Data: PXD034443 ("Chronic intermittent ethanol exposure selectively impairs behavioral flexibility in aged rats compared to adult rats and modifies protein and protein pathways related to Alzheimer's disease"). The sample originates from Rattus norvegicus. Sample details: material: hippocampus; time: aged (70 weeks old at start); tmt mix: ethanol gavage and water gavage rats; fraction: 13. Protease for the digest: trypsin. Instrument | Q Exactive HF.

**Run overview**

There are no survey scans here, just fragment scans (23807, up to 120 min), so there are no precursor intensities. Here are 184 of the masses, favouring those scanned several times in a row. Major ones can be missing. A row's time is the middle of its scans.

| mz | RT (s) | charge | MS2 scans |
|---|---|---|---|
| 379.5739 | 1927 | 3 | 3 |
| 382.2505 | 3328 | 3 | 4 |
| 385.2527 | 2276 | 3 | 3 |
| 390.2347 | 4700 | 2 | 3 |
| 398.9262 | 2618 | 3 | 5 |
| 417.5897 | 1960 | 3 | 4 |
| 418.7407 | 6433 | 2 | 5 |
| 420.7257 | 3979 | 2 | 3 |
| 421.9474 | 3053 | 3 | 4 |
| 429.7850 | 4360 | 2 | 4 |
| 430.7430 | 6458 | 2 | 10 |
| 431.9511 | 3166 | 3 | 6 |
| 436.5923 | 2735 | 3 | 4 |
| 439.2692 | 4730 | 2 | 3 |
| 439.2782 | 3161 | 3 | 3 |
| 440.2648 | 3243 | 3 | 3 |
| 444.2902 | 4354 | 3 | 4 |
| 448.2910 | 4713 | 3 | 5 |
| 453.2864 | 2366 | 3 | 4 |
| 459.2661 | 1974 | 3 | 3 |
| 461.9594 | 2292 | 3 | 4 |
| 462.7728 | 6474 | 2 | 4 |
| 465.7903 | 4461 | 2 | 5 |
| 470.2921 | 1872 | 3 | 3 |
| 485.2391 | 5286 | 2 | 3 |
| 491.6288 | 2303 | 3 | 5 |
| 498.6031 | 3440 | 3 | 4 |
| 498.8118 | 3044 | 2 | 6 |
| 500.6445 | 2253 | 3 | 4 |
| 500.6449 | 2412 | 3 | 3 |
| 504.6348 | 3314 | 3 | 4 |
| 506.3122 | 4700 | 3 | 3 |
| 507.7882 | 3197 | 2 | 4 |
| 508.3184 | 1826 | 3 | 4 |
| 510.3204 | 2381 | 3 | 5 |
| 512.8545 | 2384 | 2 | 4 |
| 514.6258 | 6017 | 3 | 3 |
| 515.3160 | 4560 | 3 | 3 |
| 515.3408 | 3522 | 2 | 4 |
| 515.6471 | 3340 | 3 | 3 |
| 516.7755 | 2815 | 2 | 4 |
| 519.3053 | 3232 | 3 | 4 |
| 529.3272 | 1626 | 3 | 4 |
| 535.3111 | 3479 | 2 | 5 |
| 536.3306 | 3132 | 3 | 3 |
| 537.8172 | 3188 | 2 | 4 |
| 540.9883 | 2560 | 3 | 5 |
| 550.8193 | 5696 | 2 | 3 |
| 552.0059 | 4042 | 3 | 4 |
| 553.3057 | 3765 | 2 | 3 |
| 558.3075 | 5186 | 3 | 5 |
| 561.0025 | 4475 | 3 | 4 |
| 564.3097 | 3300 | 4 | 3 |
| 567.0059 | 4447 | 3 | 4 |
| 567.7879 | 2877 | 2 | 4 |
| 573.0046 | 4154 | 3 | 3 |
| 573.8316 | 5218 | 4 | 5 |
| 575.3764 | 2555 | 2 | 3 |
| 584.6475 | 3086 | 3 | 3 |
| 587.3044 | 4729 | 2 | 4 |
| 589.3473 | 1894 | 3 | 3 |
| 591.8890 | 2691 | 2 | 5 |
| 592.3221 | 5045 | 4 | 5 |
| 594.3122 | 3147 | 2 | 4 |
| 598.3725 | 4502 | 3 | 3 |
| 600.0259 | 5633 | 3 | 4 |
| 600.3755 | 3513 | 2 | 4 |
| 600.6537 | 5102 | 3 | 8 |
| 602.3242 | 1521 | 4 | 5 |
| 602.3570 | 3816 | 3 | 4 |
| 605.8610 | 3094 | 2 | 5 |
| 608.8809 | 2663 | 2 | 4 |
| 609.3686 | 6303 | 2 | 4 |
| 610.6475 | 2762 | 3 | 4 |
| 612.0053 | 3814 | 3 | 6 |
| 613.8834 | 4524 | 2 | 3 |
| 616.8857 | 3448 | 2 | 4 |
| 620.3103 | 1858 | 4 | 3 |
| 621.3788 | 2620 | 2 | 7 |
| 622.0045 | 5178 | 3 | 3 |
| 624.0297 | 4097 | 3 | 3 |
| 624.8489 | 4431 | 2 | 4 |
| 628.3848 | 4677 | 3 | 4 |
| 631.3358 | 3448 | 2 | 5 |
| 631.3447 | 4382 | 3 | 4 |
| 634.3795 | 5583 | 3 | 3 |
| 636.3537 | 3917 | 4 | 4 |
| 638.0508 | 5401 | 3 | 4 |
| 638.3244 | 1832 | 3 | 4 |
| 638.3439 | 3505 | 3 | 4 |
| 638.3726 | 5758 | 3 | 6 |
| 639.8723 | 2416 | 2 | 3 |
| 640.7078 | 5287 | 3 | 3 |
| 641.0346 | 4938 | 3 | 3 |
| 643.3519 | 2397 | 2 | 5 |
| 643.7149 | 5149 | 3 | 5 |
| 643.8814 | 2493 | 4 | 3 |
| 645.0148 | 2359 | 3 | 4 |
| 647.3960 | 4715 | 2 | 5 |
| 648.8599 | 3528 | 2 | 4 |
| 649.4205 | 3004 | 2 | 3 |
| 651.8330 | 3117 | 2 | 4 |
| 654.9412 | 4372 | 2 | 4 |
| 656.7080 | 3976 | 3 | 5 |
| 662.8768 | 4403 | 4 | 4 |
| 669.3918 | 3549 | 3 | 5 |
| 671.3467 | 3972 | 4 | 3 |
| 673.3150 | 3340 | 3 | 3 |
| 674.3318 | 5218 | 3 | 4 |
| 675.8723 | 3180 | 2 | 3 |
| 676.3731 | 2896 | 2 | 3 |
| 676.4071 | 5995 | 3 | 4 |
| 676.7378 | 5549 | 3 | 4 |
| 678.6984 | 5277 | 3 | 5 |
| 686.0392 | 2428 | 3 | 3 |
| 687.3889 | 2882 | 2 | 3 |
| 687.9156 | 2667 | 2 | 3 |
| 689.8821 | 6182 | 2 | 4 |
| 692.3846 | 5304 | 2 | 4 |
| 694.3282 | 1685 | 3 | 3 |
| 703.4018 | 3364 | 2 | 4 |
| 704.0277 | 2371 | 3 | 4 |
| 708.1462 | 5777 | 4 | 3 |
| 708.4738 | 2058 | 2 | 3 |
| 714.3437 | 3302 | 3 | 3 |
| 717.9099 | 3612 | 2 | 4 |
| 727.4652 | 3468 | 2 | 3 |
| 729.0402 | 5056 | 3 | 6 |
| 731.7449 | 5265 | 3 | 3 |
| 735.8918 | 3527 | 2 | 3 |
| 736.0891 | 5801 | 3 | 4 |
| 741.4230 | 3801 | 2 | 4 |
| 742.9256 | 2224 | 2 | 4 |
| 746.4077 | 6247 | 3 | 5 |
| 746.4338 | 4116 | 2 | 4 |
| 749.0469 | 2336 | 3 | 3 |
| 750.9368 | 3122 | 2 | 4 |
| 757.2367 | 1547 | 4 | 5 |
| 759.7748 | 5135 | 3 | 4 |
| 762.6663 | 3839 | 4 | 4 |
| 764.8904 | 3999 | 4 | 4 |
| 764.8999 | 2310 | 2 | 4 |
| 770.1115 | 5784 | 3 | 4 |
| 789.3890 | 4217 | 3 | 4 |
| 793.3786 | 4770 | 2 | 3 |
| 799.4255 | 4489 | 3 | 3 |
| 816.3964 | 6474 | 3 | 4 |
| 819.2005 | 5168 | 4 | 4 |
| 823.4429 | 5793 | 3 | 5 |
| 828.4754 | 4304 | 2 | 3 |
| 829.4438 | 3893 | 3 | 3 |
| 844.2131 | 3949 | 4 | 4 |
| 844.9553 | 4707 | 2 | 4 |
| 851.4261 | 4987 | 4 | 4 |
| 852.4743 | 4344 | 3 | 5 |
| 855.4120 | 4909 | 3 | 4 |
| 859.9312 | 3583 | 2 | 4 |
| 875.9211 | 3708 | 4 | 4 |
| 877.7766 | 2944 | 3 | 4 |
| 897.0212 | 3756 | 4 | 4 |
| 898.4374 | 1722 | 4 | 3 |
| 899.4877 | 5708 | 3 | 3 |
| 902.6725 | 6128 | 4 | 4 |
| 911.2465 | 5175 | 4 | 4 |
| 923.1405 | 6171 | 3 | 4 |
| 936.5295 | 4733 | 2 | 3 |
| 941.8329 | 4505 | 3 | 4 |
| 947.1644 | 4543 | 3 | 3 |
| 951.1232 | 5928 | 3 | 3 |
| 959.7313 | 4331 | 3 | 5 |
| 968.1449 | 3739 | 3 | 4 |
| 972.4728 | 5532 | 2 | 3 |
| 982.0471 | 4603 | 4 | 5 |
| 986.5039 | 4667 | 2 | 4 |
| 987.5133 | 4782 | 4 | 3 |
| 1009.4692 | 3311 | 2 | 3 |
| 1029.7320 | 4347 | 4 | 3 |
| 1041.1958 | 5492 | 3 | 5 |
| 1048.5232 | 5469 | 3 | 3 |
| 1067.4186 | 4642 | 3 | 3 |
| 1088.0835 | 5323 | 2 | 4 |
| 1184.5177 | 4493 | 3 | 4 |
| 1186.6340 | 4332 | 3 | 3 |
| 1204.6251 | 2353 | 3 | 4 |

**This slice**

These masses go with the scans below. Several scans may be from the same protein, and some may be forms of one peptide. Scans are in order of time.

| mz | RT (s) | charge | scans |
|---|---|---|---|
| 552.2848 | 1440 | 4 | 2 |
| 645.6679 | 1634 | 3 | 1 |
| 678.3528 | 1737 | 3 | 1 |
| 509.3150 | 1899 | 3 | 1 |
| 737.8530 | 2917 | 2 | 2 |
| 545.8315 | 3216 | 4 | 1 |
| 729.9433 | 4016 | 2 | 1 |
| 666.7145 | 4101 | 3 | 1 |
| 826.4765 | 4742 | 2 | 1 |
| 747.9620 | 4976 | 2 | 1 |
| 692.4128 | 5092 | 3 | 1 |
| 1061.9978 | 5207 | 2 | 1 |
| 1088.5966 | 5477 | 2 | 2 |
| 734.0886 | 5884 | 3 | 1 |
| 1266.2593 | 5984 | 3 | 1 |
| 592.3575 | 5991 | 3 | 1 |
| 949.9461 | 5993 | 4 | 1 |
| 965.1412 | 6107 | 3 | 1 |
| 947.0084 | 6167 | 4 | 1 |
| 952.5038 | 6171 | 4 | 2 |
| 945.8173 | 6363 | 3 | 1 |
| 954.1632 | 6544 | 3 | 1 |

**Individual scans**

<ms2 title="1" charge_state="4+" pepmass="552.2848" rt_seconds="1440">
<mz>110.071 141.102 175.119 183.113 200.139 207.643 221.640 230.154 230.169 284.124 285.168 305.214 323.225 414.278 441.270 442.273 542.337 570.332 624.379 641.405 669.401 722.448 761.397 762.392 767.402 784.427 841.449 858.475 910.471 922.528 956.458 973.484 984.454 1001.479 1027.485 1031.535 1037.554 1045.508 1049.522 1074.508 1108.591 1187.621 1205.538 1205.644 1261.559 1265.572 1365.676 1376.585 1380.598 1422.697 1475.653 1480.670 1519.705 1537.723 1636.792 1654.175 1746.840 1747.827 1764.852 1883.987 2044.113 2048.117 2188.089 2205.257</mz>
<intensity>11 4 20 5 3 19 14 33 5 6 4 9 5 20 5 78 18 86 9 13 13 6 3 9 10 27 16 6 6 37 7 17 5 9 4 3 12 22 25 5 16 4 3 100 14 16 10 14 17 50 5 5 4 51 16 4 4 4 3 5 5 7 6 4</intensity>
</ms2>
Proposed sequence: [+304.2071]-HQVN[+0.9840]GC[+57.0215]PADAEK[+304.2071]DR 99%
Identified fragments:
| m/z | ion |
|---|---|
| 175.119 | y1 +R |
| 722.448 | y3 +K[+304.2071]D |
| 922.528 | y5 +AE |
| 1037.554 | y6 +D |
| 1108.591 | y7 +A |
| 1205.644 | y8 +P |
| 1365.676 | y9 +C[+57.0215] |
| 1422.697 | y10 +G |
| 1537.723 | y11 +N[+0.9840] |
| 1636.792 | y12 +V |
| 1764.852 | y13 +Q |
| 442.273 | b1 +[+304.2071]-H |
| 221.640 | b1++ |
| 570.332 | b2 +Q |
| 669.401 | b3 +V |
| 784.427 | b4 +N[+0.9840] |
| 841.449 | b5 +G |
| 1001.479 | b6 +C[+57.0215] |
| 1519.705 | y11-H2O |
| 1746.840 | y13-H2O |
| 1747.827 | y13-NH3 |
| 767.402 | b4-NH3 |
| 984.454 | b6-NH3 |
| 414.278 | a1 |
| 542.337 | a2 |
| 641.405 | a3 |
| 973.484 | a6 |
| 284.124 | int PAD |
| 110.071 | imm. H |
| 305.214 | tag ion |

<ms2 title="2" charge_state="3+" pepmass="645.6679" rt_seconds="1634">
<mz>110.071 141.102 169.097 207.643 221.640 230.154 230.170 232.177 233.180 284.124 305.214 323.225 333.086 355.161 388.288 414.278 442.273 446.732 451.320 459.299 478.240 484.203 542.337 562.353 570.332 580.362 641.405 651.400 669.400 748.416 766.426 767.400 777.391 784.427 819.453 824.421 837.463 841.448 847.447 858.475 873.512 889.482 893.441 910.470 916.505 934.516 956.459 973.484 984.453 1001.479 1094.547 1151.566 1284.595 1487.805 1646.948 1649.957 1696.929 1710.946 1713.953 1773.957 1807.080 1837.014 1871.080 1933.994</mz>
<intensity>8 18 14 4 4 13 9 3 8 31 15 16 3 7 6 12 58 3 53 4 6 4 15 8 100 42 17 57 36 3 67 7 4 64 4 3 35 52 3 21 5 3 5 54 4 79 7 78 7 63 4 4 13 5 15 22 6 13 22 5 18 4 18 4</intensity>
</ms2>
Relative to scan 1, the neutral mass is about 271.13 Da lighter. The peaks in common include that scan's b1, b1++, b2, b3, b4, b5 and b6. Shifted by that mass: scan 1's y3 to 451.320 (y1 here), y5 to 651.400 (y3 here), y6 to 766.426 (y4 here), y7 to 837.463 (y5 here), y8 to 934.516 (y6 here).
Proposed sequence: [+304.2071]-HQVN[+0.9840]GC[+57.0215]PADAEK[+304.2071] 99%
Identified fragments:
| m/z | ion |
|---|---|
| 451.320 | y1 +K[+304.2071] |
| 580.362 | y2 +E |
| 651.400 | y3 +A |
| 766.426 | y4 +D |
| 837.463 | y5 +A |
| 934.516 | y6 +P |
| 1094.547 | y7 +C[+57.0215] |
| 1151.566 | y8 +G |
| 442.273 | b1 +[+304.2071]-H |
| 221.640 | b1++ |
| 570.332 | b2 +Q |
| 669.400 | b3 +V |
| 784.427 | b4 +N[+0.9840] |
| 841.448 | b5 +G |
| 1001.479 | b6 +C[+57.0215] |
| 1284.595 | b9 +PAD |
| 562.353 | y2-H2O |
| 748.416 | y4-H2O |
| 819.453 | y5-H2O |
| 916.505 | y6-H2O |
| 767.400 | b4-NH3 |
| 824.421 | b5-NH3 |
| 984.453 | b6-NH3 |
| 414.278 | a1 |
| 542.337 | a2 |
| 641.405 | a3 |
| 973.484 | a6 |
| 141.102 | int PA-CO |
| 169.097 | int PA |
| 284.124 | int PAD |
| 333.086 | int N[+0.9840]GC[+57.0215] |
| 355.161 | int PADA |
| 484.203 | int PADAE |
| 110.071 | imm. H |
| 305.214 | tag ion |

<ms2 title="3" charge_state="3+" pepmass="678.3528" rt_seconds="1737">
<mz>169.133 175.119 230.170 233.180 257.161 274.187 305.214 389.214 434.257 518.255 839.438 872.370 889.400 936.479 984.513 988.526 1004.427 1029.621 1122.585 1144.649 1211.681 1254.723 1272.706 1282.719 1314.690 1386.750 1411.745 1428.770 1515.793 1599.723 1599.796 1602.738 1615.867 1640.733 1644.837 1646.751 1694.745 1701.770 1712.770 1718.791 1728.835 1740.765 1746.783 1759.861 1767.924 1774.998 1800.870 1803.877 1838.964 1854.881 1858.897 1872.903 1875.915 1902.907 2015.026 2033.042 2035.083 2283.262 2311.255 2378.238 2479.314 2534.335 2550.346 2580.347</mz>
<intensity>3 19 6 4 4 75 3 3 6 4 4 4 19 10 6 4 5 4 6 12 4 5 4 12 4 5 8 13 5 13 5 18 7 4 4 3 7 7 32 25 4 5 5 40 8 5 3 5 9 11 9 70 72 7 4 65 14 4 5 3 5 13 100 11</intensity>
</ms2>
Proposed sequence: [+304.2071]-EYK[+304.2071]DQNEEDVR 99%
Identified fragments:
| m/z | ion |
|---|---|
| 175.119 | y1 +R |
| 274.187 | y2 +V |
| 389.214 | y3 +D |
| 518.255 | y4 +E |
| 889.400 | y7 +QNE |
| 1004.427 | y8 +D |
| 1599.796 | y10 +YK[+304.2071] |
| 434.257 | b1 +[+304.2071]-E |
| 1029.621 | b3 +YK[+304.2071] |
| 1144.649 | b4 +D |
| 1272.706 | b5 +Q |
| 1386.750 | b6 +N |
| 1515.793 | b7 +E |
| 1644.837 | b8 +E |
| 1759.861 | b9 +D |
| 257.161 | y2-NH3 |
| 872.370 | y7-NH3 |
| 2033.042 | precursor |
| 305.214 | tag ion |

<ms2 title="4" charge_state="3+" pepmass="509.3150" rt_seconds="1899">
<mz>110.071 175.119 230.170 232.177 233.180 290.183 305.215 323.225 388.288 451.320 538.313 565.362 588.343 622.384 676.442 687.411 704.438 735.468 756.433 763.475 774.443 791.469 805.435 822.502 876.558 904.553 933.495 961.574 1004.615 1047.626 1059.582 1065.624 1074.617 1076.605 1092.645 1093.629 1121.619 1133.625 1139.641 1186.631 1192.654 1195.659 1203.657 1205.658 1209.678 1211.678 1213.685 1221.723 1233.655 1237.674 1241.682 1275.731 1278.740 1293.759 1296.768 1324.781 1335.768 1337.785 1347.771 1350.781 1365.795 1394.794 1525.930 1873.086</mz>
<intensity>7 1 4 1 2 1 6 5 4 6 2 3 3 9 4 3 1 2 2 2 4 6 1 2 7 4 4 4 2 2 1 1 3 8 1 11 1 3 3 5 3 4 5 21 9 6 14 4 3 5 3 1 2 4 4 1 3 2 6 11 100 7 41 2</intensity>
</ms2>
Proposed sequence: [+304.2071]-RGSVSLGNK[+304.2071] 90%
Identified fragments:
| m/z | ion |
|---|---|
| 451.320 | y1 +K[+304.2071] |
| 565.362 | y2 +N |
| 622.384 | y3 +G |
| 735.468 | y4 +L |
| 822.502 | y5 +S |
| 1065.624 | y8 +GSV |
| 704.438 | b4 |
| 791.469 | b5 +S |
| 904.553 | b6 +L |
| 961.574 | b7 +G |
| 538.313 | b8++ +N |
| 588.343 | b3-NH3 |
| 687.411 | b4-NH3 |
| 774.443 | b5-NH3 |
| 676.442 | a4 |
| 763.475 | a5 |
| 876.558 | a6 |
| 1525.930 | precursor |
| 305.215 | tag ion |

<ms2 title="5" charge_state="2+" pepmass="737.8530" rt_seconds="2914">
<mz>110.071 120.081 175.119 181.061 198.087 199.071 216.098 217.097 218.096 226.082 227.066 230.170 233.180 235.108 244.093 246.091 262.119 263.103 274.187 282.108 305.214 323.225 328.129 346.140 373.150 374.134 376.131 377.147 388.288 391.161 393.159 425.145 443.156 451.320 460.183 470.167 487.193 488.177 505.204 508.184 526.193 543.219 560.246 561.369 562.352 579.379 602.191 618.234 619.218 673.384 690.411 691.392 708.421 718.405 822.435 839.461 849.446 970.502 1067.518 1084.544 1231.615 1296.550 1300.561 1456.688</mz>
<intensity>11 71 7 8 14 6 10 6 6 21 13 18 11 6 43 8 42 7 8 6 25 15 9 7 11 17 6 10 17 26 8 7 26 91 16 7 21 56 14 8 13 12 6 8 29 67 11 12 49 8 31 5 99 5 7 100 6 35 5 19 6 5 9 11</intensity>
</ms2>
Proposed sequence: QDFNMMEQK[+304.2071] 99%
Identified fragments:
| m/z | ion |
|---|---|
| 451.320 | y1 +K[+304.2071] |
| 579.379 | y2 +Q |
| 708.421 | y3 +E |
| 839.461 | y4 +M |
| 970.502 | y5 +M |
| 1084.544 | y6 +N |
| 1231.615 | y7 +F |
| 244.093 | b2 +QD |
| 391.161 | b3 +F |
| 505.204 | b4 +N |
| 561.369 | y2-H2O |
| 562.352 | y2-NH3 |
| 690.411 | y3-H2O |
| 691.392 | y3-NH3 |
| 822.435 | y4-NH3 |
| 1067.518 | y6-NH3 |
| 226.082 | b2-H2O |
| 227.066 | b2-NH3 |
| 373.150 | b3-H2O |
| 374.134 | b3-NH3 |
| 487.193 | b4-H2O |
| 488.177 | b4-NH3 |
| 618.234 | b5-H2O |
| 619.218 | b5-NH3 |
| 216.098 | a2 |
| 218.096 | int NM-CO |
| 235.108 | int DF-CO |
| 246.091 | int NM |
| 262.119 | int FN |
| 263.103 | int DF |
| 377.147 | int DFN |
| 393.159 | int FNM |
| 508.184 | int DFNM |
| 120.081 | imm. F |
| 305.214 | tag ion |

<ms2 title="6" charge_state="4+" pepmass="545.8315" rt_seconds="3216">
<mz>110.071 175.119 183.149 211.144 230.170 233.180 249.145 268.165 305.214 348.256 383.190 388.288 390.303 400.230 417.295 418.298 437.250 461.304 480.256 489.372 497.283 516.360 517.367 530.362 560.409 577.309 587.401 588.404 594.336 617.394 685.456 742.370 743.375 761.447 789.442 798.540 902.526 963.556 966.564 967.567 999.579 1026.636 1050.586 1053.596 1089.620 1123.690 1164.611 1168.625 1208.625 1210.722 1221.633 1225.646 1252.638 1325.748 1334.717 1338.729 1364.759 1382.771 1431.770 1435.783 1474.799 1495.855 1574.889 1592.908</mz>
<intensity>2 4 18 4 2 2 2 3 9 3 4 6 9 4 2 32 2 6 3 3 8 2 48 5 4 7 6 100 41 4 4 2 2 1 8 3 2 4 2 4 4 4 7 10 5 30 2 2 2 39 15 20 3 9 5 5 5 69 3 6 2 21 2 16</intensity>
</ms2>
Proposed sequence: [+304.2071]-IVAPIGDSPK[+304.2071]PPPQR 99%
Identified fragments:
| m/z | ion |
|---|---|
| 175.119 | y1 +R |
| 400.230 | y3 +PQ |
| 497.283 | y4 +P |
| 249.145 | y4++ |
| 594.336 | y5 +P |
| 1026.636 | y6 +K[+304.2071] |
| 1123.690 | y7 +P |
| 1210.722 | y8 +S |
| 1325.748 | y9 +D |
| 1382.771 | y10 +G |
| 1495.855 | y11 +I |
| 1592.908 | y12 +P |
| 418.298 | b1 +[+304.2071]-I |
| 517.367 | b2 +V |
| 588.404 | b3 +A |
| 685.456 | b4 +P |
| 798.540 | b5 +I |
| 480.256 | y4-NH3 |
| 577.309 | y5-NH3 |
| 1364.759 | y10-H2O |
| 1574.889 | y12-H2O |
| 390.303 | a1 |
| 489.372 | a2 |
| 560.409 | a3 |
| 183.149 | int PI-CO |
| 211.144 | int PI |
| 268.165 | int VAP |
| 383.190 | int PIGD |
| 530.362 | int PK[+304.2071] |
| 617.394 | int SPK[+304.2071] |
| 305.214 | tag ion |

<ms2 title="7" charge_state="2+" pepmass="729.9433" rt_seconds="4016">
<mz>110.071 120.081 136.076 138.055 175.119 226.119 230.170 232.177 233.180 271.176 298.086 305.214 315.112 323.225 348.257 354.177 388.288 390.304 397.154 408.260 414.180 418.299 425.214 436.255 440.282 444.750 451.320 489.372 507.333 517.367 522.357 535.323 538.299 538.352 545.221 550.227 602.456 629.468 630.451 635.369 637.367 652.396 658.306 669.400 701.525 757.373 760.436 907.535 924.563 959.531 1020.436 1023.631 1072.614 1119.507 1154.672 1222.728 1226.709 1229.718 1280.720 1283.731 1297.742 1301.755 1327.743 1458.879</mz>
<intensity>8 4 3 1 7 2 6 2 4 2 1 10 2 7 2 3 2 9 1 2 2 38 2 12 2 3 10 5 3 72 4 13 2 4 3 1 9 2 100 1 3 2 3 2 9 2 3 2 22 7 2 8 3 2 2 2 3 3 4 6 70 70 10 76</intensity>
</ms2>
Proposed sequence: [+304.2071]-MVPQQALVIR 90%
Identified fragments:
| m/z | ion |
|---|---|
| 175.119 | y1 +R |
| 924.563 | y8 |
| 1023.631 | y9 +V |
| 436.255 | b1 +[+304.2071]-M |
| 535.323 | b2 +V |
| 760.436 | b4 +PQ |
| 959.531 | b6 +QA |
| 1072.614 | b7 +L |
| 271.176 | y2-NH3 |
| 907.535 | y8-NH3 |
| 408.260 | a1 |
| 507.333 | a2 |
| 1458.879 | precursor |
| 305.214 | tag ion |

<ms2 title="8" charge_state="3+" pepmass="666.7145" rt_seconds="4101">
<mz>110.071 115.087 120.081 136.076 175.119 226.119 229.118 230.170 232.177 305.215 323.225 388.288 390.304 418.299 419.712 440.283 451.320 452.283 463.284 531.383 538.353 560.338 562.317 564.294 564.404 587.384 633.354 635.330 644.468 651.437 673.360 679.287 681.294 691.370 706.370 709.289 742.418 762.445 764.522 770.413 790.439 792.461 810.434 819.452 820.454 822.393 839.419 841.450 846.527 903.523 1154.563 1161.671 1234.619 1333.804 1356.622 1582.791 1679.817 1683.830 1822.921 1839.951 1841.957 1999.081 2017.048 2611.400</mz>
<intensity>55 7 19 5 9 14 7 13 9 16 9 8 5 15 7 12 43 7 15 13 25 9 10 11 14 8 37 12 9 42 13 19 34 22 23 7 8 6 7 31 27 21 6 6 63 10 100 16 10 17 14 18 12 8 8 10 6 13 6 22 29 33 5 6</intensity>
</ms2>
Proposed sequence: [+304.2071]-QGNSVLC[+57.0215]NGLSLK[+304.2071] 99%
Identified fragments:
| m/z | ion |
|---|---|
| 451.320 | y1 +K[+304.2071] |
| 564.404 | y2 +L |
| 651.437 | y3 +S |
| 764.522 | y4 +L |
| 691.370 | b4 |
| 790.439 | b5 +V |
| 903.523 | b6 +L |
| 1234.619 | b9 +C[+57.0215]NG |
| 673.360 | b4-H2O |
| 762.445 | a5 |
| 305.215 | tag ion |

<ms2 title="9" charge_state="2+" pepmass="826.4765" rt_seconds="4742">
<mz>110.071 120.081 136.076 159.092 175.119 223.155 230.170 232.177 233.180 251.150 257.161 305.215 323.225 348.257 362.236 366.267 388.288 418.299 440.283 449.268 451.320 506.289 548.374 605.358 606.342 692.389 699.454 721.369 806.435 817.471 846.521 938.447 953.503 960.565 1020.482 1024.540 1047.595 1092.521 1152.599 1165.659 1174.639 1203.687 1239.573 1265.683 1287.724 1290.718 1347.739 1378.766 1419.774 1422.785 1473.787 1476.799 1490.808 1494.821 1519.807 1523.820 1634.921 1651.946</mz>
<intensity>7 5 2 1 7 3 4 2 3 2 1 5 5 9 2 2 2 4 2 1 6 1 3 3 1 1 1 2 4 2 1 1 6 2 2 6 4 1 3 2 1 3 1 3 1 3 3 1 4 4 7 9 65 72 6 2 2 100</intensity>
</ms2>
Proposed sequence: [+304.2071]-GSGVSNFAQLIVR 90%
Identified fragments:
| m/z | ion |
|---|---|
| 175.119 | y1 +R |
| 699.454 | y6 |
| 846.521 | y7 +F |
| 960.565 | y8 +N |
| 1047.595 | y9 +S |
| 1203.687 | y11 +GV |
| 1290.718 | y12 +S |
| 362.236 | b1 +[+304.2071]-G |
| 449.268 | b2 +S |
| 506.289 | b3 +G |
| 605.358 | b4 +V |
| 692.389 | b5 +S |
| 806.435 | b6 +N |
| 953.503 | b7 +F |
| 1024.540 | b8 +A |
| 1152.599 | b9 +Q |
| 1265.683 | b10 +L |
| 1378.766 | b11 +I |
| 257.161 | y2-NH3 |
| 817.471 | precursor-H2O++ |
| 1651.946 | precursor |
| 120.081 | imm. F |
| 305.215 | tag ion |

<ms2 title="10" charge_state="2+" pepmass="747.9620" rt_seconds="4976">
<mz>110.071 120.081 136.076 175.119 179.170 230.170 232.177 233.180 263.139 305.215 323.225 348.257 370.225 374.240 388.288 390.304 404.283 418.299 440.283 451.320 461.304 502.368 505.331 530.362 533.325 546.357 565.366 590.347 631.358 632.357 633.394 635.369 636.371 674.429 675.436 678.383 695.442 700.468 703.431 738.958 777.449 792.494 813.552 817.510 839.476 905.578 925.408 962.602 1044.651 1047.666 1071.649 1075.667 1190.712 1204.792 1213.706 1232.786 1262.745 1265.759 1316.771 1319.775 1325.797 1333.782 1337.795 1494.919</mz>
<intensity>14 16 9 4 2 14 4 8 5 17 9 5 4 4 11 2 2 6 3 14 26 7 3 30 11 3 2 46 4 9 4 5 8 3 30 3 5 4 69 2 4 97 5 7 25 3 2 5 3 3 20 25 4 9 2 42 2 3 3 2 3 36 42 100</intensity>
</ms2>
Proposed sequence: [+304.2071]-DLGIPK[+304.2071]PF 99%
Identified fragments:
| m/z | ion |
|---|---|
| 263.139 | y2 +PF |
| 695.442 | y3 +K[+304.2071] |
| 792.494 | y4 +P |
| 905.578 | y5 +I |
| 962.602 | y6 +G |
| 533.325 | b2 +[+304.2071]-DL |
| 590.347 | b3 +G |
| 703.431 | b4 +I |
| 1232.786 | b6 +PK[+304.2071] |
| 505.331 | a2 |
| 675.436 | a4 |
| 1204.792 | a6 |
| 738.958 | precursor-H2O++ |
| 1494.919 | precursor |
| 700.468 | int GIPK[+304.2071] |
| 120.081 | imm. F |
| 305.215 | tag ion |

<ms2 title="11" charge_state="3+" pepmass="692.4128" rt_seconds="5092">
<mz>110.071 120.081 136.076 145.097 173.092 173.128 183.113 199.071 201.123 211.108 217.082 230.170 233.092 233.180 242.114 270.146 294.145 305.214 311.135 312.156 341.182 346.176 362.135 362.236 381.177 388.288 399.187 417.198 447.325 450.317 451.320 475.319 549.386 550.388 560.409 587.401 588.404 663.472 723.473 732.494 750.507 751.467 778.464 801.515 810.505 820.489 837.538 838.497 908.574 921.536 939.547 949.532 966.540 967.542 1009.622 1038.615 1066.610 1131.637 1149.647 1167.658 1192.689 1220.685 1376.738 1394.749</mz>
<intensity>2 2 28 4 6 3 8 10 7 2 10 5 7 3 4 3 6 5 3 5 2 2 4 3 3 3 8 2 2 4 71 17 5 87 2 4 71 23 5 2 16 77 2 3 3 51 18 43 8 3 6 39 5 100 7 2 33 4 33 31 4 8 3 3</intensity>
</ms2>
Proposed sequence: [+304.2071]-GLLYSEVTASSLVK[+304.2071] 99%
Identified fragments:
| m/z | ion |
|---|---|
| 451.320 | y1 +K[+304.2071] |
| 550.388 | y2 +V |
| 663.472 | y3 +L |
| 750.507 | y4 +S |
| 837.538 | y5 +S |
| 908.574 | y6 +A |
| 1009.622 | y7 +T |
| 362.236 | b1 +[+304.2071]-G |
| 475.319 | b2 +L |
| 588.404 | b3 +L |
| 751.467 | b4 +Y |
| 838.497 | b5 +S |
| 967.542 | b6 +E |
| 1066.610 | b7 +V |
| 1167.658 | b8 +T |
| 732.494 | y4-H2O |
| 820.489 | b5-H2O |
| 949.532 | b6-H2O |
| 1149.647 | b8-H2O |
| 1220.685 | b9-H2O |
| 1394.749 | b11-H2O |
| 447.325 | a2 |
| 560.409 | a3 |
| 723.473 | a4 |
| 810.505 | a5 |
| 939.547 | a6 |
| 1038.615 | a7 |
| 145.097 | int TA-CO |
| 173.092 | int TA |
| 173.128 | int VT-CO |
| 183.113 | int VT-H2O |
| 199.071 | int SE-H2O |
| 201.123 | int VT |
| 217.082 | int SE |
| 417.198 | int SEVT |
| 136.076 | imm. Y |
| 305.214 | tag ion |

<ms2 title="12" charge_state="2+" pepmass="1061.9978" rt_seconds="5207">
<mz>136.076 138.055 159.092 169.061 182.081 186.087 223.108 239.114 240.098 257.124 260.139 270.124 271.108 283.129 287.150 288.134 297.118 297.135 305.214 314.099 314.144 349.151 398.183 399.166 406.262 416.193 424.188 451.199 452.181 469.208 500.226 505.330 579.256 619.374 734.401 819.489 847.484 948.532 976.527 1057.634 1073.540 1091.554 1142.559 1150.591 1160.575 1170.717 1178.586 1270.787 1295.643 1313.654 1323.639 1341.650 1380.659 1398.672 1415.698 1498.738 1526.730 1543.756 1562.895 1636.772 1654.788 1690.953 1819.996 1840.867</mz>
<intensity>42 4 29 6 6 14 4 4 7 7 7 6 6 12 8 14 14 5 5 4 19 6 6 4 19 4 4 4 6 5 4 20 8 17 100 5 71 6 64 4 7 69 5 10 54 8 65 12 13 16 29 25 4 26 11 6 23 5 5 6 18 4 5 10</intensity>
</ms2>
Proposed sequence: [+304.2071]-TVNDLEDSYGQQWTY 99%
Identified fragments:
| m/z | ion |
|---|---|
| 182.081 | y1 +Y |
| 283.129 | y2 +T |
| 469.208 | y3 +W |
| 406.262 | b1 +[+304.2071]-T |
| 505.330 | b2 +V |
| 619.374 | b3 +N |
| 734.401 | b4 +D |
| 847.484 | b5 +L |
| 976.527 | b6 +E |
| 1091.554 | b7 +D |
| 1178.586 | b8 +S |
| 1341.650 | b9 +Y |
| 1398.672 | b10 +G |
| 1526.730 | b11 +Q |
| 1654.788 | b12 +Q |
| 1840.867 | b13 +W |
| 451.199 | y3-H2O |
| 579.256 | y4-H2O |
| 1073.540 | b7-H2O |
| 1160.575 | b8-H2O |
| 1323.639 | b9-H2O |
| 1380.659 | b10-H2O |
| 1636.772 | b12-H2O |
| 819.489 | a5 |
| 948.532 | a6 |
| 1150.591 | a8 |
| 1313.654 | a9 |
| 1498.738 | a11 |
| 186.087 | int GQ |
| 257.124 | int QQ |
| 260.139 | int WT-CO |
| 270.124 | int WT-H2O |
| 288.134 | int WT |
| 314.144 | int GQQ |
| 349.151 | int YGQ |
| 398.183 | int QWT-H2O |
| 416.193 | int QWT |
| 500.226 | int GQQW |
| 136.076 | imm. Y |
| 159.092 | imm. W |
| 305.214 | tag ion |

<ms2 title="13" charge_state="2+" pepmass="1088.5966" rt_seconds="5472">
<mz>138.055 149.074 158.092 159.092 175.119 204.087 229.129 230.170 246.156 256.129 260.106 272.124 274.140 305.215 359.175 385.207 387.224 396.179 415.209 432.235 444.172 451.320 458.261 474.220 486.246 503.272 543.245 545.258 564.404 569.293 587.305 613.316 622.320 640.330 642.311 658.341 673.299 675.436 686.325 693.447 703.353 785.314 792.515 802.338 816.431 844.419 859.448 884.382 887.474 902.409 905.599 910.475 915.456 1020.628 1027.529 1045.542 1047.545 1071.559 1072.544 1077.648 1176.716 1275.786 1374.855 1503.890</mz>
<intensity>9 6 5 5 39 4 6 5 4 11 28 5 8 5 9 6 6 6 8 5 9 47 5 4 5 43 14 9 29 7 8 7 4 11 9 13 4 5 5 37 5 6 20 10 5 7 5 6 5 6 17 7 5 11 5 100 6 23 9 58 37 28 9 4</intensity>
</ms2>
Proposed sequence: MQVNAEEVVVGDLVEIK[+304.2071] 99%
Identified fragments:
| m/z | ion |
|---|---|
| 451.320 | y1 +K[+304.2071] |
| 564.404 | y2 +I |
| 693.447 | y3 +E |
| 792.515 | y4 +V |
| 905.599 | y5 +L |
| 1020.628 | y6 +D |
| 1077.648 | y7 +G |
| 1176.716 | y8 +V |
| 1275.786 | y9 +V |
| 1374.855 | y10 +V |
| 1503.890 | y11 +E |
| 260.106 | b2 +MQ |
| 359.175 | b3 +V |
| 673.299 | b6 +NAE |
| 802.338 | b7 +E |
| 675.436 | y3-H2O |
| 785.314 | b7-NH3 |
| 884.382 | b8-NH3 |
| 272.124 | int VGD |
| 385.207 | int VGDL |
| 444.172 | int NAEE |
| 305.215 | tag ion |

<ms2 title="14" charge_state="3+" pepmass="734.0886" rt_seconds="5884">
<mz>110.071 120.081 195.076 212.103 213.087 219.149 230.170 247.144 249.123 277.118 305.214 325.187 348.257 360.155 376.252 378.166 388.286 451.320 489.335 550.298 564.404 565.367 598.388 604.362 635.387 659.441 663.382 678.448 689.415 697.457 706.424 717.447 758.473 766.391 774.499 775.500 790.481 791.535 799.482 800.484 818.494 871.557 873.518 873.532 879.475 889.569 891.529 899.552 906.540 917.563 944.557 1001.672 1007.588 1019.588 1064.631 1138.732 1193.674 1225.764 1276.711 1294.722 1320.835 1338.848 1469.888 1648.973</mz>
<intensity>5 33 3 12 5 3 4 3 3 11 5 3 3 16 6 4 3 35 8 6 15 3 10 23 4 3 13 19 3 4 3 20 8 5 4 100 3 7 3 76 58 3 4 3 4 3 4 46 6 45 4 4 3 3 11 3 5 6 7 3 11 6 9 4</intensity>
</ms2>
Proposed sequence: [+304.2071]-AIDLTVFETMPNLK[+304.2071] 99%
Identified fragments:
| m/z | ion |
|---|---|
| 451.320 | y1 +K[+304.2071] |
| 564.404 | y2 +L |
| 678.448 | y3 +N |
| 775.500 | y4 +P |
| 906.540 | y5 +M |
| 1007.588 | y6 +T |
| 376.252 | b1 +[+304.2071]-A |
| 489.335 | b2 +I |
| 604.362 | b3 +D |
| 717.447 | b4 +L |
| 818.494 | b5 +T |
| 917.563 | b6 +V |
| 1064.631 | b7 +F |
| 1193.674 | b8 +E |
| 1294.722 | b9 +T |
| 758.473 | y4-NH3 |
| 800.484 | b5-H2O |
| 899.552 | b6-H2O |
| 1276.711 | b9-H2O |
| 348.257 | a1 |
| 889.569 | a6 |
| 212.103 | int PN |
| 219.149 | int VF-CO |
| 247.144 | int VF |
| 249.123 | int FE-CO |
| 277.118 | int FE |
| 325.187 | int PNL |
| 360.155 | int FET-H2O |
| 378.166 | int FET |
| 120.081 | imm. F |
| 305.214 | tag ion |

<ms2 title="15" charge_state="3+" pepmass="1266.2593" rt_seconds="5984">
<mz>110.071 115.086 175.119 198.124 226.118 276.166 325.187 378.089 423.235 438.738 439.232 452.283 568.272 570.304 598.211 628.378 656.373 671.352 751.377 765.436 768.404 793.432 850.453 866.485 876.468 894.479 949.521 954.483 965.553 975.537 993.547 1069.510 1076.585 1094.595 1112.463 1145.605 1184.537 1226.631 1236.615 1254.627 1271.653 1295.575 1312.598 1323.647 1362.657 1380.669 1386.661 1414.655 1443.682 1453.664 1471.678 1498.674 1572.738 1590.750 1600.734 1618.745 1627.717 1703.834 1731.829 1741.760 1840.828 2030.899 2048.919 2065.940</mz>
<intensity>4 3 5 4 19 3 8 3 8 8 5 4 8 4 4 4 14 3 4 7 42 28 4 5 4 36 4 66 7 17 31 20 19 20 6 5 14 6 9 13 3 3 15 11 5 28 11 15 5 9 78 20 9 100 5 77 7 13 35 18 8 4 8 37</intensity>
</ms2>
Proposed sequence: [+304.2071]-FGFHTVTC[+57.0215]C[+57.0215]GFIPQVNEWQDDWPTFFTR 99%
Identified fragments:
| m/z | ion |
|---|---|
| 175.119 | y1 +R |
| 276.166 | y2 +T |
| 423.235 | y3 +F |
| 570.304 | y4 +F |
| 671.352 | y5 +T |
| 768.404 | y6 +P |
| 954.483 | y7 +W |
| 1069.510 | y8 +D |
| 1184.537 | y9 +D |
| 1312.598 | y10 +Q |
| 1498.674 | y11 +W |
| 1627.717 | y12 +E |
| 1741.760 | y13 +N |
| 1840.828 | y14 +V |
| 2065.940 | y16 +PQ |
| 452.283 | b1 +[+304.2071]-F |
| 656.373 | b3 +GF |
| 793.432 | b4 +H |
| 894.479 | b5 +T |
| 993.547 | b6 +V |
| 1094.595 | b7 +T |
| 1254.627 | b8 +C[+57.0215] |
| 1414.655 | b9 +C[+57.0215] |
| 1471.678 | b10 +G |
| 1618.745 | b11 +F |
| 1731.829 | b12 +I |
| 751.377 | y6-NH3 |
| 1295.575 | y10-NH3 |
| 2048.919 | y16-NH3 |
| 876.468 | b5-H2O |
| 438.738 | b5-H2O++ |
| 975.537 | b6-H2O |
| 1076.585 | b7-H2O |
| 1236.615 | b8-H2O |
| 1453.664 | b10-H2O |
| 1600.734 | b11-H2O |
| 628.378 | a3 |
| 765.436 | a4 |
| 866.485 | a5 |
| 965.553 | a6 |
| 1226.631 | a8 |
| 1386.661 | a9 |
| 1443.682 | a10 |
| 1590.750 | a11 |
| 1703.834 | a12 |
| 198.124 | int PQ-CO |
| 226.118 | int PQ |
| 325.187 | int PQV |
| 378.089 | int C[+57.0215]C[+57.0215]G |
| 439.232 | int HTVT |
| 568.272 | int PQVNE |
| 110.071 | imm. H |

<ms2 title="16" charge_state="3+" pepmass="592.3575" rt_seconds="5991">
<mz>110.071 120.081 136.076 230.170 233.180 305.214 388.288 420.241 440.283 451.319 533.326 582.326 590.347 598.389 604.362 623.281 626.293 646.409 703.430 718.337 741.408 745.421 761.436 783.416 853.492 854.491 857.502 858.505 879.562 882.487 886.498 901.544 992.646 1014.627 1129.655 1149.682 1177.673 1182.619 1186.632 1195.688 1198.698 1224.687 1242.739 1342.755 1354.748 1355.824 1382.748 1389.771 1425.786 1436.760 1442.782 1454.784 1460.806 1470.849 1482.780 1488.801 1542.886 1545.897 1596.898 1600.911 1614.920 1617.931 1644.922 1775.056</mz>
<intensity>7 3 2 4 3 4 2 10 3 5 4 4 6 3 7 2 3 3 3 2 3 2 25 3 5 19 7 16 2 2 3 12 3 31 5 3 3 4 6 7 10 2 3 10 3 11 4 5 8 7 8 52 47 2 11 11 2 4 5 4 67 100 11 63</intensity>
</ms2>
Proposed sequence: [+304.2071]-DIIDLPALFK[+304.2071] with a sodium ion in place of a proton (+21.982 Da) (unlocalised) 40%
Identified fragments:
| m/z | ion |
|---|---|
| 451.319 | y1 +K[+304.2071] |
| 598.389 | y2 +F |
| 879.562 | y5 +PAL |
| 440.283 | y5++ |
| 992.646 | y6 +L |
| 1129.655 | y7 +D[+21.9819] |
| 1242.739 | y8 +I |
| 1355.824 | y9 +I |
| 420.241 | b1 +[+304.2071]-D |
| 533.326 | b2 +I |
| 646.409 | b3 +I |
| 783.416 | b4 +D[+21.9819] |
| 1177.673 | b8 |
| 1149.682 | a8 |
| 1775.056 | precursor |
| 120.081 | imm. F |
| 305.214 | tag ion |

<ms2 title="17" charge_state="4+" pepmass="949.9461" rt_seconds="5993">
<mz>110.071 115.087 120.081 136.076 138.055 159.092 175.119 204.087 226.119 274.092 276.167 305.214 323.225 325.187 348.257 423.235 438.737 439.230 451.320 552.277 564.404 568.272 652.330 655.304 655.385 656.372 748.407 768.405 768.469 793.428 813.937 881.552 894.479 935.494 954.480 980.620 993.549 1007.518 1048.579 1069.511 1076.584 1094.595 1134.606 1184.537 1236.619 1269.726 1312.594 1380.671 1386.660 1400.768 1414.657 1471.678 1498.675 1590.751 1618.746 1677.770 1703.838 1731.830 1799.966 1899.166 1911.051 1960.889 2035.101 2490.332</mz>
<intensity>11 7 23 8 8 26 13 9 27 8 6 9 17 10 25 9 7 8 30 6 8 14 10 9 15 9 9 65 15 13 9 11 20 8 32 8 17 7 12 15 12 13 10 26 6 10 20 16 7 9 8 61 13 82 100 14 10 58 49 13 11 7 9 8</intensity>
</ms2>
The same neutral mass as scan 15, in a different charge state and at about the same time. Shared peaks include that scan's y2, y3, y6, y7, y8, y9, y10 and y11.
Proposed sequence: [+304.2071]-FGFHTVTC[+57.0215]C[+57.0215]GFIPQVNEWQDDWPTFFTR 99%
Identified fragments:
| m/z | ion |
|---|---|
| 175.119 | y1 +R |
| 276.167 | y2 +T |
| 423.235 | y3 +F |
| 768.405 | y6 +PTF |
| 954.480 | y7 +W |
| 1069.511 | y8 +D |
| 1184.537 | y9 +D |
| 1312.594 | y10 +Q |
| 1498.675 | y11 +W |
| 656.372 | b3 +[+304.2071]-FGF |
| 793.428 | b4 +H |
| 894.479 | b5 +T |
| 993.549 | b6 +V |
| 1094.595 | b7 +T |
| 1414.657 | b9 +C[+57.0215]C[+57.0215] |
| 1471.678 | b10 +G |
| 1618.746 | b11 +F |
| 1731.830 | b12 +I |
| 438.737 | b5-H2O++ |
| 1076.584 | b7-H2O |
| 1236.619 | b8-H2O |
| 1386.660 | a9 |
| 1590.751 | a11 |
| 1703.838 | a12 |
| 226.119 | int PQ |
| 325.187 | int PQV |
| 439.230 | int HTVT |
| 568.272 | int PQVNE |
| 110.071 | imm. H |
| 120.081 | imm. F |
| 159.092 | imm. W |
| 305.214 | tag ion |

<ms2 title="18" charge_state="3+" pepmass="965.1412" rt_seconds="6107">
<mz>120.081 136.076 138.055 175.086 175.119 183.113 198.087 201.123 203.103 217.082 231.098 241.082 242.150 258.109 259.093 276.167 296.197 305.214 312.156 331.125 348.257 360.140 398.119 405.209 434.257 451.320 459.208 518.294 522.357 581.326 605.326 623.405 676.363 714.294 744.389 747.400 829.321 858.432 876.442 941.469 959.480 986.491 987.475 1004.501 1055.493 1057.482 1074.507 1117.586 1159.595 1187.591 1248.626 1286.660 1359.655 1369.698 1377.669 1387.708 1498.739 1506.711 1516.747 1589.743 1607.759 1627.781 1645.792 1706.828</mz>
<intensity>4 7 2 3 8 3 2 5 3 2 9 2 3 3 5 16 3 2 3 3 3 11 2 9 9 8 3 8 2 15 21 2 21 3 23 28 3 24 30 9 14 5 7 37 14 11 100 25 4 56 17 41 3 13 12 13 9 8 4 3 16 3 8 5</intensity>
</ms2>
Proposed sequence: [+304.2071]-EFYNTDIVTEEMLQEAASLETR 99%
Identified fragments:
| m/z | ion |
|---|---|
| 175.119 | y1 +R |
| 276.167 | y2 +T |
| 405.209 | y3 +E |
| 518.294 | y4 +L |
| 605.326 | y5 +S |
| 676.363 | y6 +A |
| 747.400 | y7 +A |
| 876.442 | y8 +E |
| 1004.501 | y9 +Q |
| 1117.586 | y10 +L |
| 1248.626 | y11 +M |
| 1377.669 | y12 +E |
| 1506.711 | y13 +E |
| 1607.759 | y14 +T |
| 1706.828 | y15 +V |
| 434.257 | b1 +[+304.2071]-E |
| 581.326 | b2 +F |
| 744.389 | b3 +Y |
| 858.432 | b4 +N |
| 959.480 | b5 +T |
| 1074.507 | b6 +D |
| 1187.591 | b7 +I |
| 1286.660 | b8 +V |
| 1387.708 | b9 +T |
| 1516.747 | b10 +E |
| 1645.792 | b11 +E |
| 986.491 | y9-H2O |
| 987.475 | y9-NH3 |
| 1359.655 | y12-H2O |
| 1589.743 | y14-H2O |
| 941.469 | b5-H2O |
| 1057.482 | b6-NH3 |
| 1369.698 | b9-H2O |
| 1498.739 | b10-H2O |
| 1627.781 | b11-H2O |
| 1159.595 | a7 |
| 183.113 | int VT-H2O |
| 201.123 | int VT |
| 203.103 | int TE-CO |
| 217.082 | int TD |
| 231.098 | int TE |
| 241.082 | int EE-H2O |
| 242.150 | int LQ |
| 258.109 | int QE |
| 259.093 | int EE |
| 331.125 | int NTD |
| 360.140 | int TEE |
| 459.208 | int VTEE |
| 120.081 | imm. F |
| 136.076 | imm. Y |
| 305.214 | tag ion |

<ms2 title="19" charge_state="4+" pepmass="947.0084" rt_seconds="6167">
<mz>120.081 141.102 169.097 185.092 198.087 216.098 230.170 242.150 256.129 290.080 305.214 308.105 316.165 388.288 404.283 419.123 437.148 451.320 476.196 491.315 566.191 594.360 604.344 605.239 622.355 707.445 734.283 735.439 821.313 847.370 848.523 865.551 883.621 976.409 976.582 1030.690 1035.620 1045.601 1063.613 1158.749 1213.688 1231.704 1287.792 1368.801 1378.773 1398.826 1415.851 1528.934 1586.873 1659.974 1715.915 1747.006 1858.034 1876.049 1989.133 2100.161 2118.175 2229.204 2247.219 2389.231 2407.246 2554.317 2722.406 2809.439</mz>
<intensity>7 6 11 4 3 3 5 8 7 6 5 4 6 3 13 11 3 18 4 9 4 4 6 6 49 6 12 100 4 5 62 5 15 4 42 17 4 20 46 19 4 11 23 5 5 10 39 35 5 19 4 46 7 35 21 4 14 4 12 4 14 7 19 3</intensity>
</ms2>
Proposed sequence: [+304.2071]-VSMILQSPAFC[+57.0215]EELESMIQEQFK[+304.2071]K[+304.2071] 99%
Identified fragments:
| m/z | ion |
|---|---|
| 451.320 | y1 +K[+304.2071] |
| 883.621 | y2 +K[+304.2071] |
| 1030.690 | y3 +F |
| 1158.749 | y4 +Q |
| 1287.792 | y5 +E |
| 1415.851 | y6 +Q |
| 1528.934 | y7 +I |
| 1659.974 | y8 +M |
| 1747.006 | y9 +S |
| 1876.049 | y10 +E |
| 1989.133 | y11 +L |
| 2118.175 | y12 +E |
| 2247.219 | y13 +E |
| 2407.246 | y14 +C[+57.0215] |
| 2554.317 | y15 +F |
| 2722.406 | y17 +PA |
| 2809.439 | y18 +S |
| 404.283 | b1 +[+304.2071]-V |
| 491.315 | b2 +S |
| 622.355 | b3 +M |
| 735.439 | b4 +I |
| 848.523 | b5 +L |
| 976.582 | b6 +Q |
| 1063.613 | b7 +S |
| 1231.704 | b9 +PA |
| 1378.773 | b10 +F |
| 1398.826 | y6-NH3 |
| 1858.034 | y10-H2O |
| 2100.161 | y12-H2O |
| 2229.204 | y13-H2O |
| 2389.231 | y14-H2O |
| 604.344 | b3-H2O |
| 1045.601 | b7-H2O |
| 1213.688 | b9-H2O |
| 594.360 | a3 |
| 707.445 | a4 |
| 1035.620 | a7 |
| 141.102 | int PA-CO |
| 169.097 | int PA |
| 185.092 | int SP |
| 198.087 | int QS-H2O |
| 216.098 | int QS |
| 242.150 | int LQ |
| 256.129 | int SPA |
| 290.080 | int C[+57.0215]E |
| 308.105 | int FC[+57.0215] |
| 316.165 | int PAF |
| 419.123 | int C[+57.0215]EE |
| 437.148 | int FC[+57.0215]E |
| 476.196 | int PAFC[+57.0215] |
| 566.191 | int FC[+57.0215]EE |
| 605.239 | int PAFC[+57.0215]E |
| 734.283 | int PAFC[+57.0215]EE |
| 120.081 | imm. F |
| 305.214 | tag ion |

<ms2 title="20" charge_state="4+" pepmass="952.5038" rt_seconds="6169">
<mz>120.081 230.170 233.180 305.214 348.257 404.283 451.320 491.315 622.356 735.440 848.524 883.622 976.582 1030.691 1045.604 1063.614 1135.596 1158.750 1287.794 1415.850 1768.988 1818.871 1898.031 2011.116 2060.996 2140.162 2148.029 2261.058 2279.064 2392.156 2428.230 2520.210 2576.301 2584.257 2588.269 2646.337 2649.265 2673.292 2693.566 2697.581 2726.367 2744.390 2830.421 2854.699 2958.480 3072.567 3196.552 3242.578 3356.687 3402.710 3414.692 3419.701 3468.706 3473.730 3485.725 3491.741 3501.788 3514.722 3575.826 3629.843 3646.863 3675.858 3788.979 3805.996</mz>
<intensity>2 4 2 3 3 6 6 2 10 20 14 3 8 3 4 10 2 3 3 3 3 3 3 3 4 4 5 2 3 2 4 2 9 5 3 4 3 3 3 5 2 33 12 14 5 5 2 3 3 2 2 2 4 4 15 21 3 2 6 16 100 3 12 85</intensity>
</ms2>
Proposed sequence: unknown

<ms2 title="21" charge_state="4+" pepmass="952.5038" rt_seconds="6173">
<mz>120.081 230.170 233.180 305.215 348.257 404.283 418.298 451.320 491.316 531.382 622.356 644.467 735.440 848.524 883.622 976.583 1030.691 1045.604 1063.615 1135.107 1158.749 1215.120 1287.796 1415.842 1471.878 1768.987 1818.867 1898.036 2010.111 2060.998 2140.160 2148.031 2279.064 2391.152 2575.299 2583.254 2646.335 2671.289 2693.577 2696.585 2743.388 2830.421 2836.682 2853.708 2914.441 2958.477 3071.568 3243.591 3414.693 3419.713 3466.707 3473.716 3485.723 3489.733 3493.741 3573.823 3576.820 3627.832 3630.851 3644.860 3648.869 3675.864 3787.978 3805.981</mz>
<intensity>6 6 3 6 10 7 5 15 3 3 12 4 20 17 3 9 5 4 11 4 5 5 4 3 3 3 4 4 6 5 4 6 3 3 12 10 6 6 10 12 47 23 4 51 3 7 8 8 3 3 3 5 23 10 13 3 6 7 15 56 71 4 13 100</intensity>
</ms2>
Compared with scan 19, this peptide measures about 21.98 Da heavier. Shared peaks include that scan's b6, b7, y1, y2, y3, y4, y5 and y6.
Proposed sequence: [+304.2071]-VSMILQSPAFC[+57.0215]EELESMIQEQFK[+304.2071]K[+304.2071] with a sodium ion in place of a proton (+21.982 Da); the site is not settled 90%
Identified fragments:
| m/z | ion |
|---|---|
| 451.320 | y1 +K[+304.2071] |
| 883.622 | y2 +K[+304.2071] |
| 1030.691 | y3 +F |
| 1158.749 | y4 +Q |
| 1287.796 | y5 +E |
| 1415.842 | y6 +Q |
| 1135.107 | y13++ |
| 1215.120 | y14++ +C[+57.0215] |
| 404.283 | b1 +[+304.2071]-V |
| 491.316 | b2 +S |
| 622.356 | b3 +M |
| 735.440 | b4 +I |
| 848.524 | b5 +L |
| 976.583 | b6 +Q |
| 1063.615 | b7 +S |
| 1818.867 | b13 |
| 2060.998 | b15 +LE |
| 2148.031 | b16 +S |
| 2279.064 | b17 +M |
| 1045.604 | b7-H2O |
| 120.081 | imm. F |
| 305.215 | tag ion |

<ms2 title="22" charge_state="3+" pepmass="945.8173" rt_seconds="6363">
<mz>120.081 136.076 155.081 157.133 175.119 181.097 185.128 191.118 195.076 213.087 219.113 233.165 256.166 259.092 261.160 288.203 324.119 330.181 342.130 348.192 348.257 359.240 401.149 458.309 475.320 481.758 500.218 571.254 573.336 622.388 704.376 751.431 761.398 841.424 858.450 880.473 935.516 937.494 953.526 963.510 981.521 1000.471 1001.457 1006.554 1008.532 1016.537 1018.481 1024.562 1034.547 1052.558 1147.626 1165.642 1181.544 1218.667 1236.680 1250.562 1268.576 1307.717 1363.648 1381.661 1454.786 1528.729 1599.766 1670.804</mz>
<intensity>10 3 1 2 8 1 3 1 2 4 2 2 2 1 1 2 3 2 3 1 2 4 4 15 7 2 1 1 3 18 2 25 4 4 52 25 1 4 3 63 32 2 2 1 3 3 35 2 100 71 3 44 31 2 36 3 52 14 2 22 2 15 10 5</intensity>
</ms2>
Proposed sequence: [+304.2071]-GLFEETALAAFLSYC[+57.0215]PGMDVALR 99%
Identified fragments:
| m/z | ion |
|---|---|
| 175.119 | y1 +R |
| 288.203 | y2 +L |
| 359.240 | y3 +A |
| 458.309 | y4 +V |
| 573.336 | y5 +D |
| 704.376 | y6 +M |
| 761.398 | y7 +G |
| 858.450 | y8 +P |
| 1018.481 | y9 +C[+57.0215] |
| 1181.544 | y10 +Y |
| 1268.576 | y11 +S |
| 1381.661 | y12 +L |
| 1528.729 | y13 +F |
| 1599.766 | y14 +A |
| 1670.804 | y15 +A |
| 475.320 | b2 +[+304.2071]-GL |
| 622.388 | b3 +F |
| 751.431 | b4 +E |
| 880.473 | b5 +E |
| 981.521 | b6 +T |
| 1052.558 | b7 +A |
| 1165.642 | b8 +L |
| 1236.680 | b9 +A |
| 1307.717 | b10 +A |
| 1454.786 | b11 +F |
| 841.424 | y8-NH3 |
| 1000.471 | y9-H2O |
| 1001.457 | y9-NH3 |
| 1250.562 | y11-H2O |
| 1363.648 | y12-H2O |
| 963.510 | b6-H2O |
| 1034.547 | b7-H2O |
| 1147.626 | b8-H2O |
| 1218.667 | b9-H2O |
| 953.526 | a6 |
| 1024.562 | a7 |
| 155.081 | int PG |
| 157.133 | int AL-CO |
| 185.128 | int AL |
| 191.118 | int AF-CO |
| 219.113 | int AF |
| 233.165 | int LF-CO |
| 256.166 | int ALA |
| 259.092 | int EE |
| 261.160 | int LF |
| 330.181 | int FLS-H2O |
| 348.192 | int FLS |
| 401.149 | int PGMD |
| 500.218 | int PGMDV |
| 571.254 | int PGMDVA |
| 120.081 | imm. F |
| 136.076 | imm. Y |

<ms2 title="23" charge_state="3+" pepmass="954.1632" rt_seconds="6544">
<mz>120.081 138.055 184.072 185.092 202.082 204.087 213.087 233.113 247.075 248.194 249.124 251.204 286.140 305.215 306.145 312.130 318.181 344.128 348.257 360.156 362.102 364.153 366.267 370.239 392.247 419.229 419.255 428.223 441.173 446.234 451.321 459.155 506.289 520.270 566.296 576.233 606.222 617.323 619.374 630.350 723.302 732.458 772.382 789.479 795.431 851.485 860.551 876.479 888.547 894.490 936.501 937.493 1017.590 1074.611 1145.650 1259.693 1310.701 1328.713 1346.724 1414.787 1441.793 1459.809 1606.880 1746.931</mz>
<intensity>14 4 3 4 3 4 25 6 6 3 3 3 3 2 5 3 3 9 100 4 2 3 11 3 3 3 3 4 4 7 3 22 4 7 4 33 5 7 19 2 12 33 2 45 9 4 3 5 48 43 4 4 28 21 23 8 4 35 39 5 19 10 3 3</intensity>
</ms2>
Proposed sequence: [+304.2071]-NSLLGVEGANSIFTGFLLFPDMDV 99%
Identified fragments:
| m/z | ion |
|---|---|
| 233.113 | y2 +DV |
| 364.153 | y3 +M |
| 576.233 | y5 +PD |
| 723.302 | y6 +F |
| 419.255 | b1 +[+304.2071]-N |
| 506.289 | b2 +S |
| 619.374 | b3 +L |
| 732.458 | b4 +L |
| 789.479 | b5 +G |
| 888.547 | b6 +V |
| 1017.590 | b7 +E |
| 1074.611 | b8 +G |
| 1145.650 | b9 +A |
| 1259.693 | b10 +N |
| 1346.724 | b11 +S |
| 1459.809 | b12 +I |
| 1606.880 | b13 +F |
| 1328.713 | b11-H2O |
| 1441.793 | b12-H2O |
| 1746.931 | b15-H2O |
| 860.551 | a6 |
| 184.072 | int NS-H2O |
| 185.092 | int PD-CO |
| 202.082 | int NS |
| 213.087 | int PD |
| 247.075 | int DM |
| 249.124 | int FT |
| 286.140 | int GVE |
| 306.145 | int FTG |
| 318.181 | int GFL |
| 344.128 | int PDM |
| 360.156 | int FPD |
| 362.102 | int DMD |
| 419.229 | int IFTG |
| 459.155 | int PDMD |
| 120.081 | imm. F |
| 305.215 | tag ion |

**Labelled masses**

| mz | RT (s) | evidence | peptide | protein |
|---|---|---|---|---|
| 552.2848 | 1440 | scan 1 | [+304.2071]-HQVN[+0.9840]GC[+57.0215]PADAEK[+304.2071]DR | KIAA1549 homolog (D3Z9D0) |
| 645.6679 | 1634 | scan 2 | [+304.2071]-HQVN[+0.9840]GC[+57.0215]PADAEK[+304.2071] | KIAA1549 homolog (D3Z9D0) |
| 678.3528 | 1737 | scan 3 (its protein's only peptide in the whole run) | [+304.2071]-EYK[+304.2071]DQNEEDVR | Ctss (rests on one peptide) |
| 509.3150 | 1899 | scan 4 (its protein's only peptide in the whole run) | [+304.2071]-RGSVSLGNK[+304.2071] | Sord (rests on one peptide) |
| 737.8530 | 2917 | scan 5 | QDFNMMEQK[+304.2071] | Add1 |
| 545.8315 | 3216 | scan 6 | [+304.2071]-IVAPIGDSPK[+304.2071]PPPQR | Pgls |
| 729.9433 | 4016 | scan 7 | [+304.2071]-MVPQQALVIR | Atp1a3 (or a close relative) |
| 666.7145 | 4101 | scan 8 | [+304.2071]-QGNSVLC[+57.0215]NGLSLK[+304.2071] | Exd2 |
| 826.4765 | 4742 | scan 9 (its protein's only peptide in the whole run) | [+304.2071]-GSGVSNFAQLIVR | Ptprk (rests on one peptide) |
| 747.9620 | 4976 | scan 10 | [+304.2071]-DLGIPK[+304.2071]PF | Padi2 |
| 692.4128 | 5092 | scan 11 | [+304.2071]-GLLYSEVTASSLVK[+304.2071] | Add1 |
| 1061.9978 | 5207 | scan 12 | [+304.2071]-TVNDLEDSYGQQWTY | Atp1a3 |
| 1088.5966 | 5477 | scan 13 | MQVNAEEVVVGDLVEIK[+304.2071] | Atp1a3 |
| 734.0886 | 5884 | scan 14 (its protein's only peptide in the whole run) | [+304.2071]-AIDLTVFETMPNLK[+304.2071] | Lrrtm2 (rests on one peptide) |
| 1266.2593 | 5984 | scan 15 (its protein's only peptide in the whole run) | [+304.2071]-FGFHTVTC[+57.0215]C[+57.0215]GFIPQVNEWQDDWPTFFTR | Fn3k (rests on one peptide) |
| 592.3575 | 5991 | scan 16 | [+304.2071]-DIIDLPALFK[+304.2071] plus a sodium ion in place of a proton (+21.982 Da), site not determined (only a guess) | Padi2, if the peptide is right |
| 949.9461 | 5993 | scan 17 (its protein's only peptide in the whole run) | [+304.2071]-FGFHTVTC[+57.0215]C[+57.0215]GFIPQVNEWQDDWPTFFTR | Fn3k (rests on one peptide) |
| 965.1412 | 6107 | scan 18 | [+304.2071]-EFYNTDIVTEEMLQEAASLETR | Exd2 |
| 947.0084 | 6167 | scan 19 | [+304.2071]-VSMILQSPAFC[+57.0215]EELESMIQEQFK[+304.2071]K[+304.2071] | Add1 |
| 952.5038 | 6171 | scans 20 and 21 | [+304.2071]-VSMILQSPAFC[+57.0215]EELESMIQEQFK[+304.2071]K[+304.2071] + a sodium ion in place of a proton (+21.982 Da) (site open) | Add1 |
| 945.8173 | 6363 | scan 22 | [+304.2071]-GLFEETALAAFLSYC[+57.0215]PGMDVALR | Atp1a3 |
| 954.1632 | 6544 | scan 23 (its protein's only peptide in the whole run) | [+304.2071]-NSLLGVEGANSIFTGFLLFPDMDV | C1qb (rests on one peptide) |

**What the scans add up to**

- Scans 1 and 2: 2 peptides of KIAA1549 homolog (Kiaa1549, D3Z9D0). These scans cover residues 1591-1604 of its 1937 residues.
- Scans 5, 11, 19 and 21: 3 peptides of Alpha-adducin (Add1, Q63028). These scans cover residues 47-55, 58-81 and 186-199 of its 735 residues.
- Scans 7, 12, 13 and 22: 4 peptides of Sodium/potassium-transporting ATPase subunit alpha-3 (Atp1a3, P06687). These scans cover residues 154-163, 168-184, 884-898 and 947-969 of its 1013 residues. 1 of the peptides could also come from a close relative.
- Scans 8 and 18: 2 peptides of Exonuclease 3'-5' domain-containing protein 2 (Exd2, B2GUW4). These scans cover residues 223-235 and 556-577 of its 648 residues.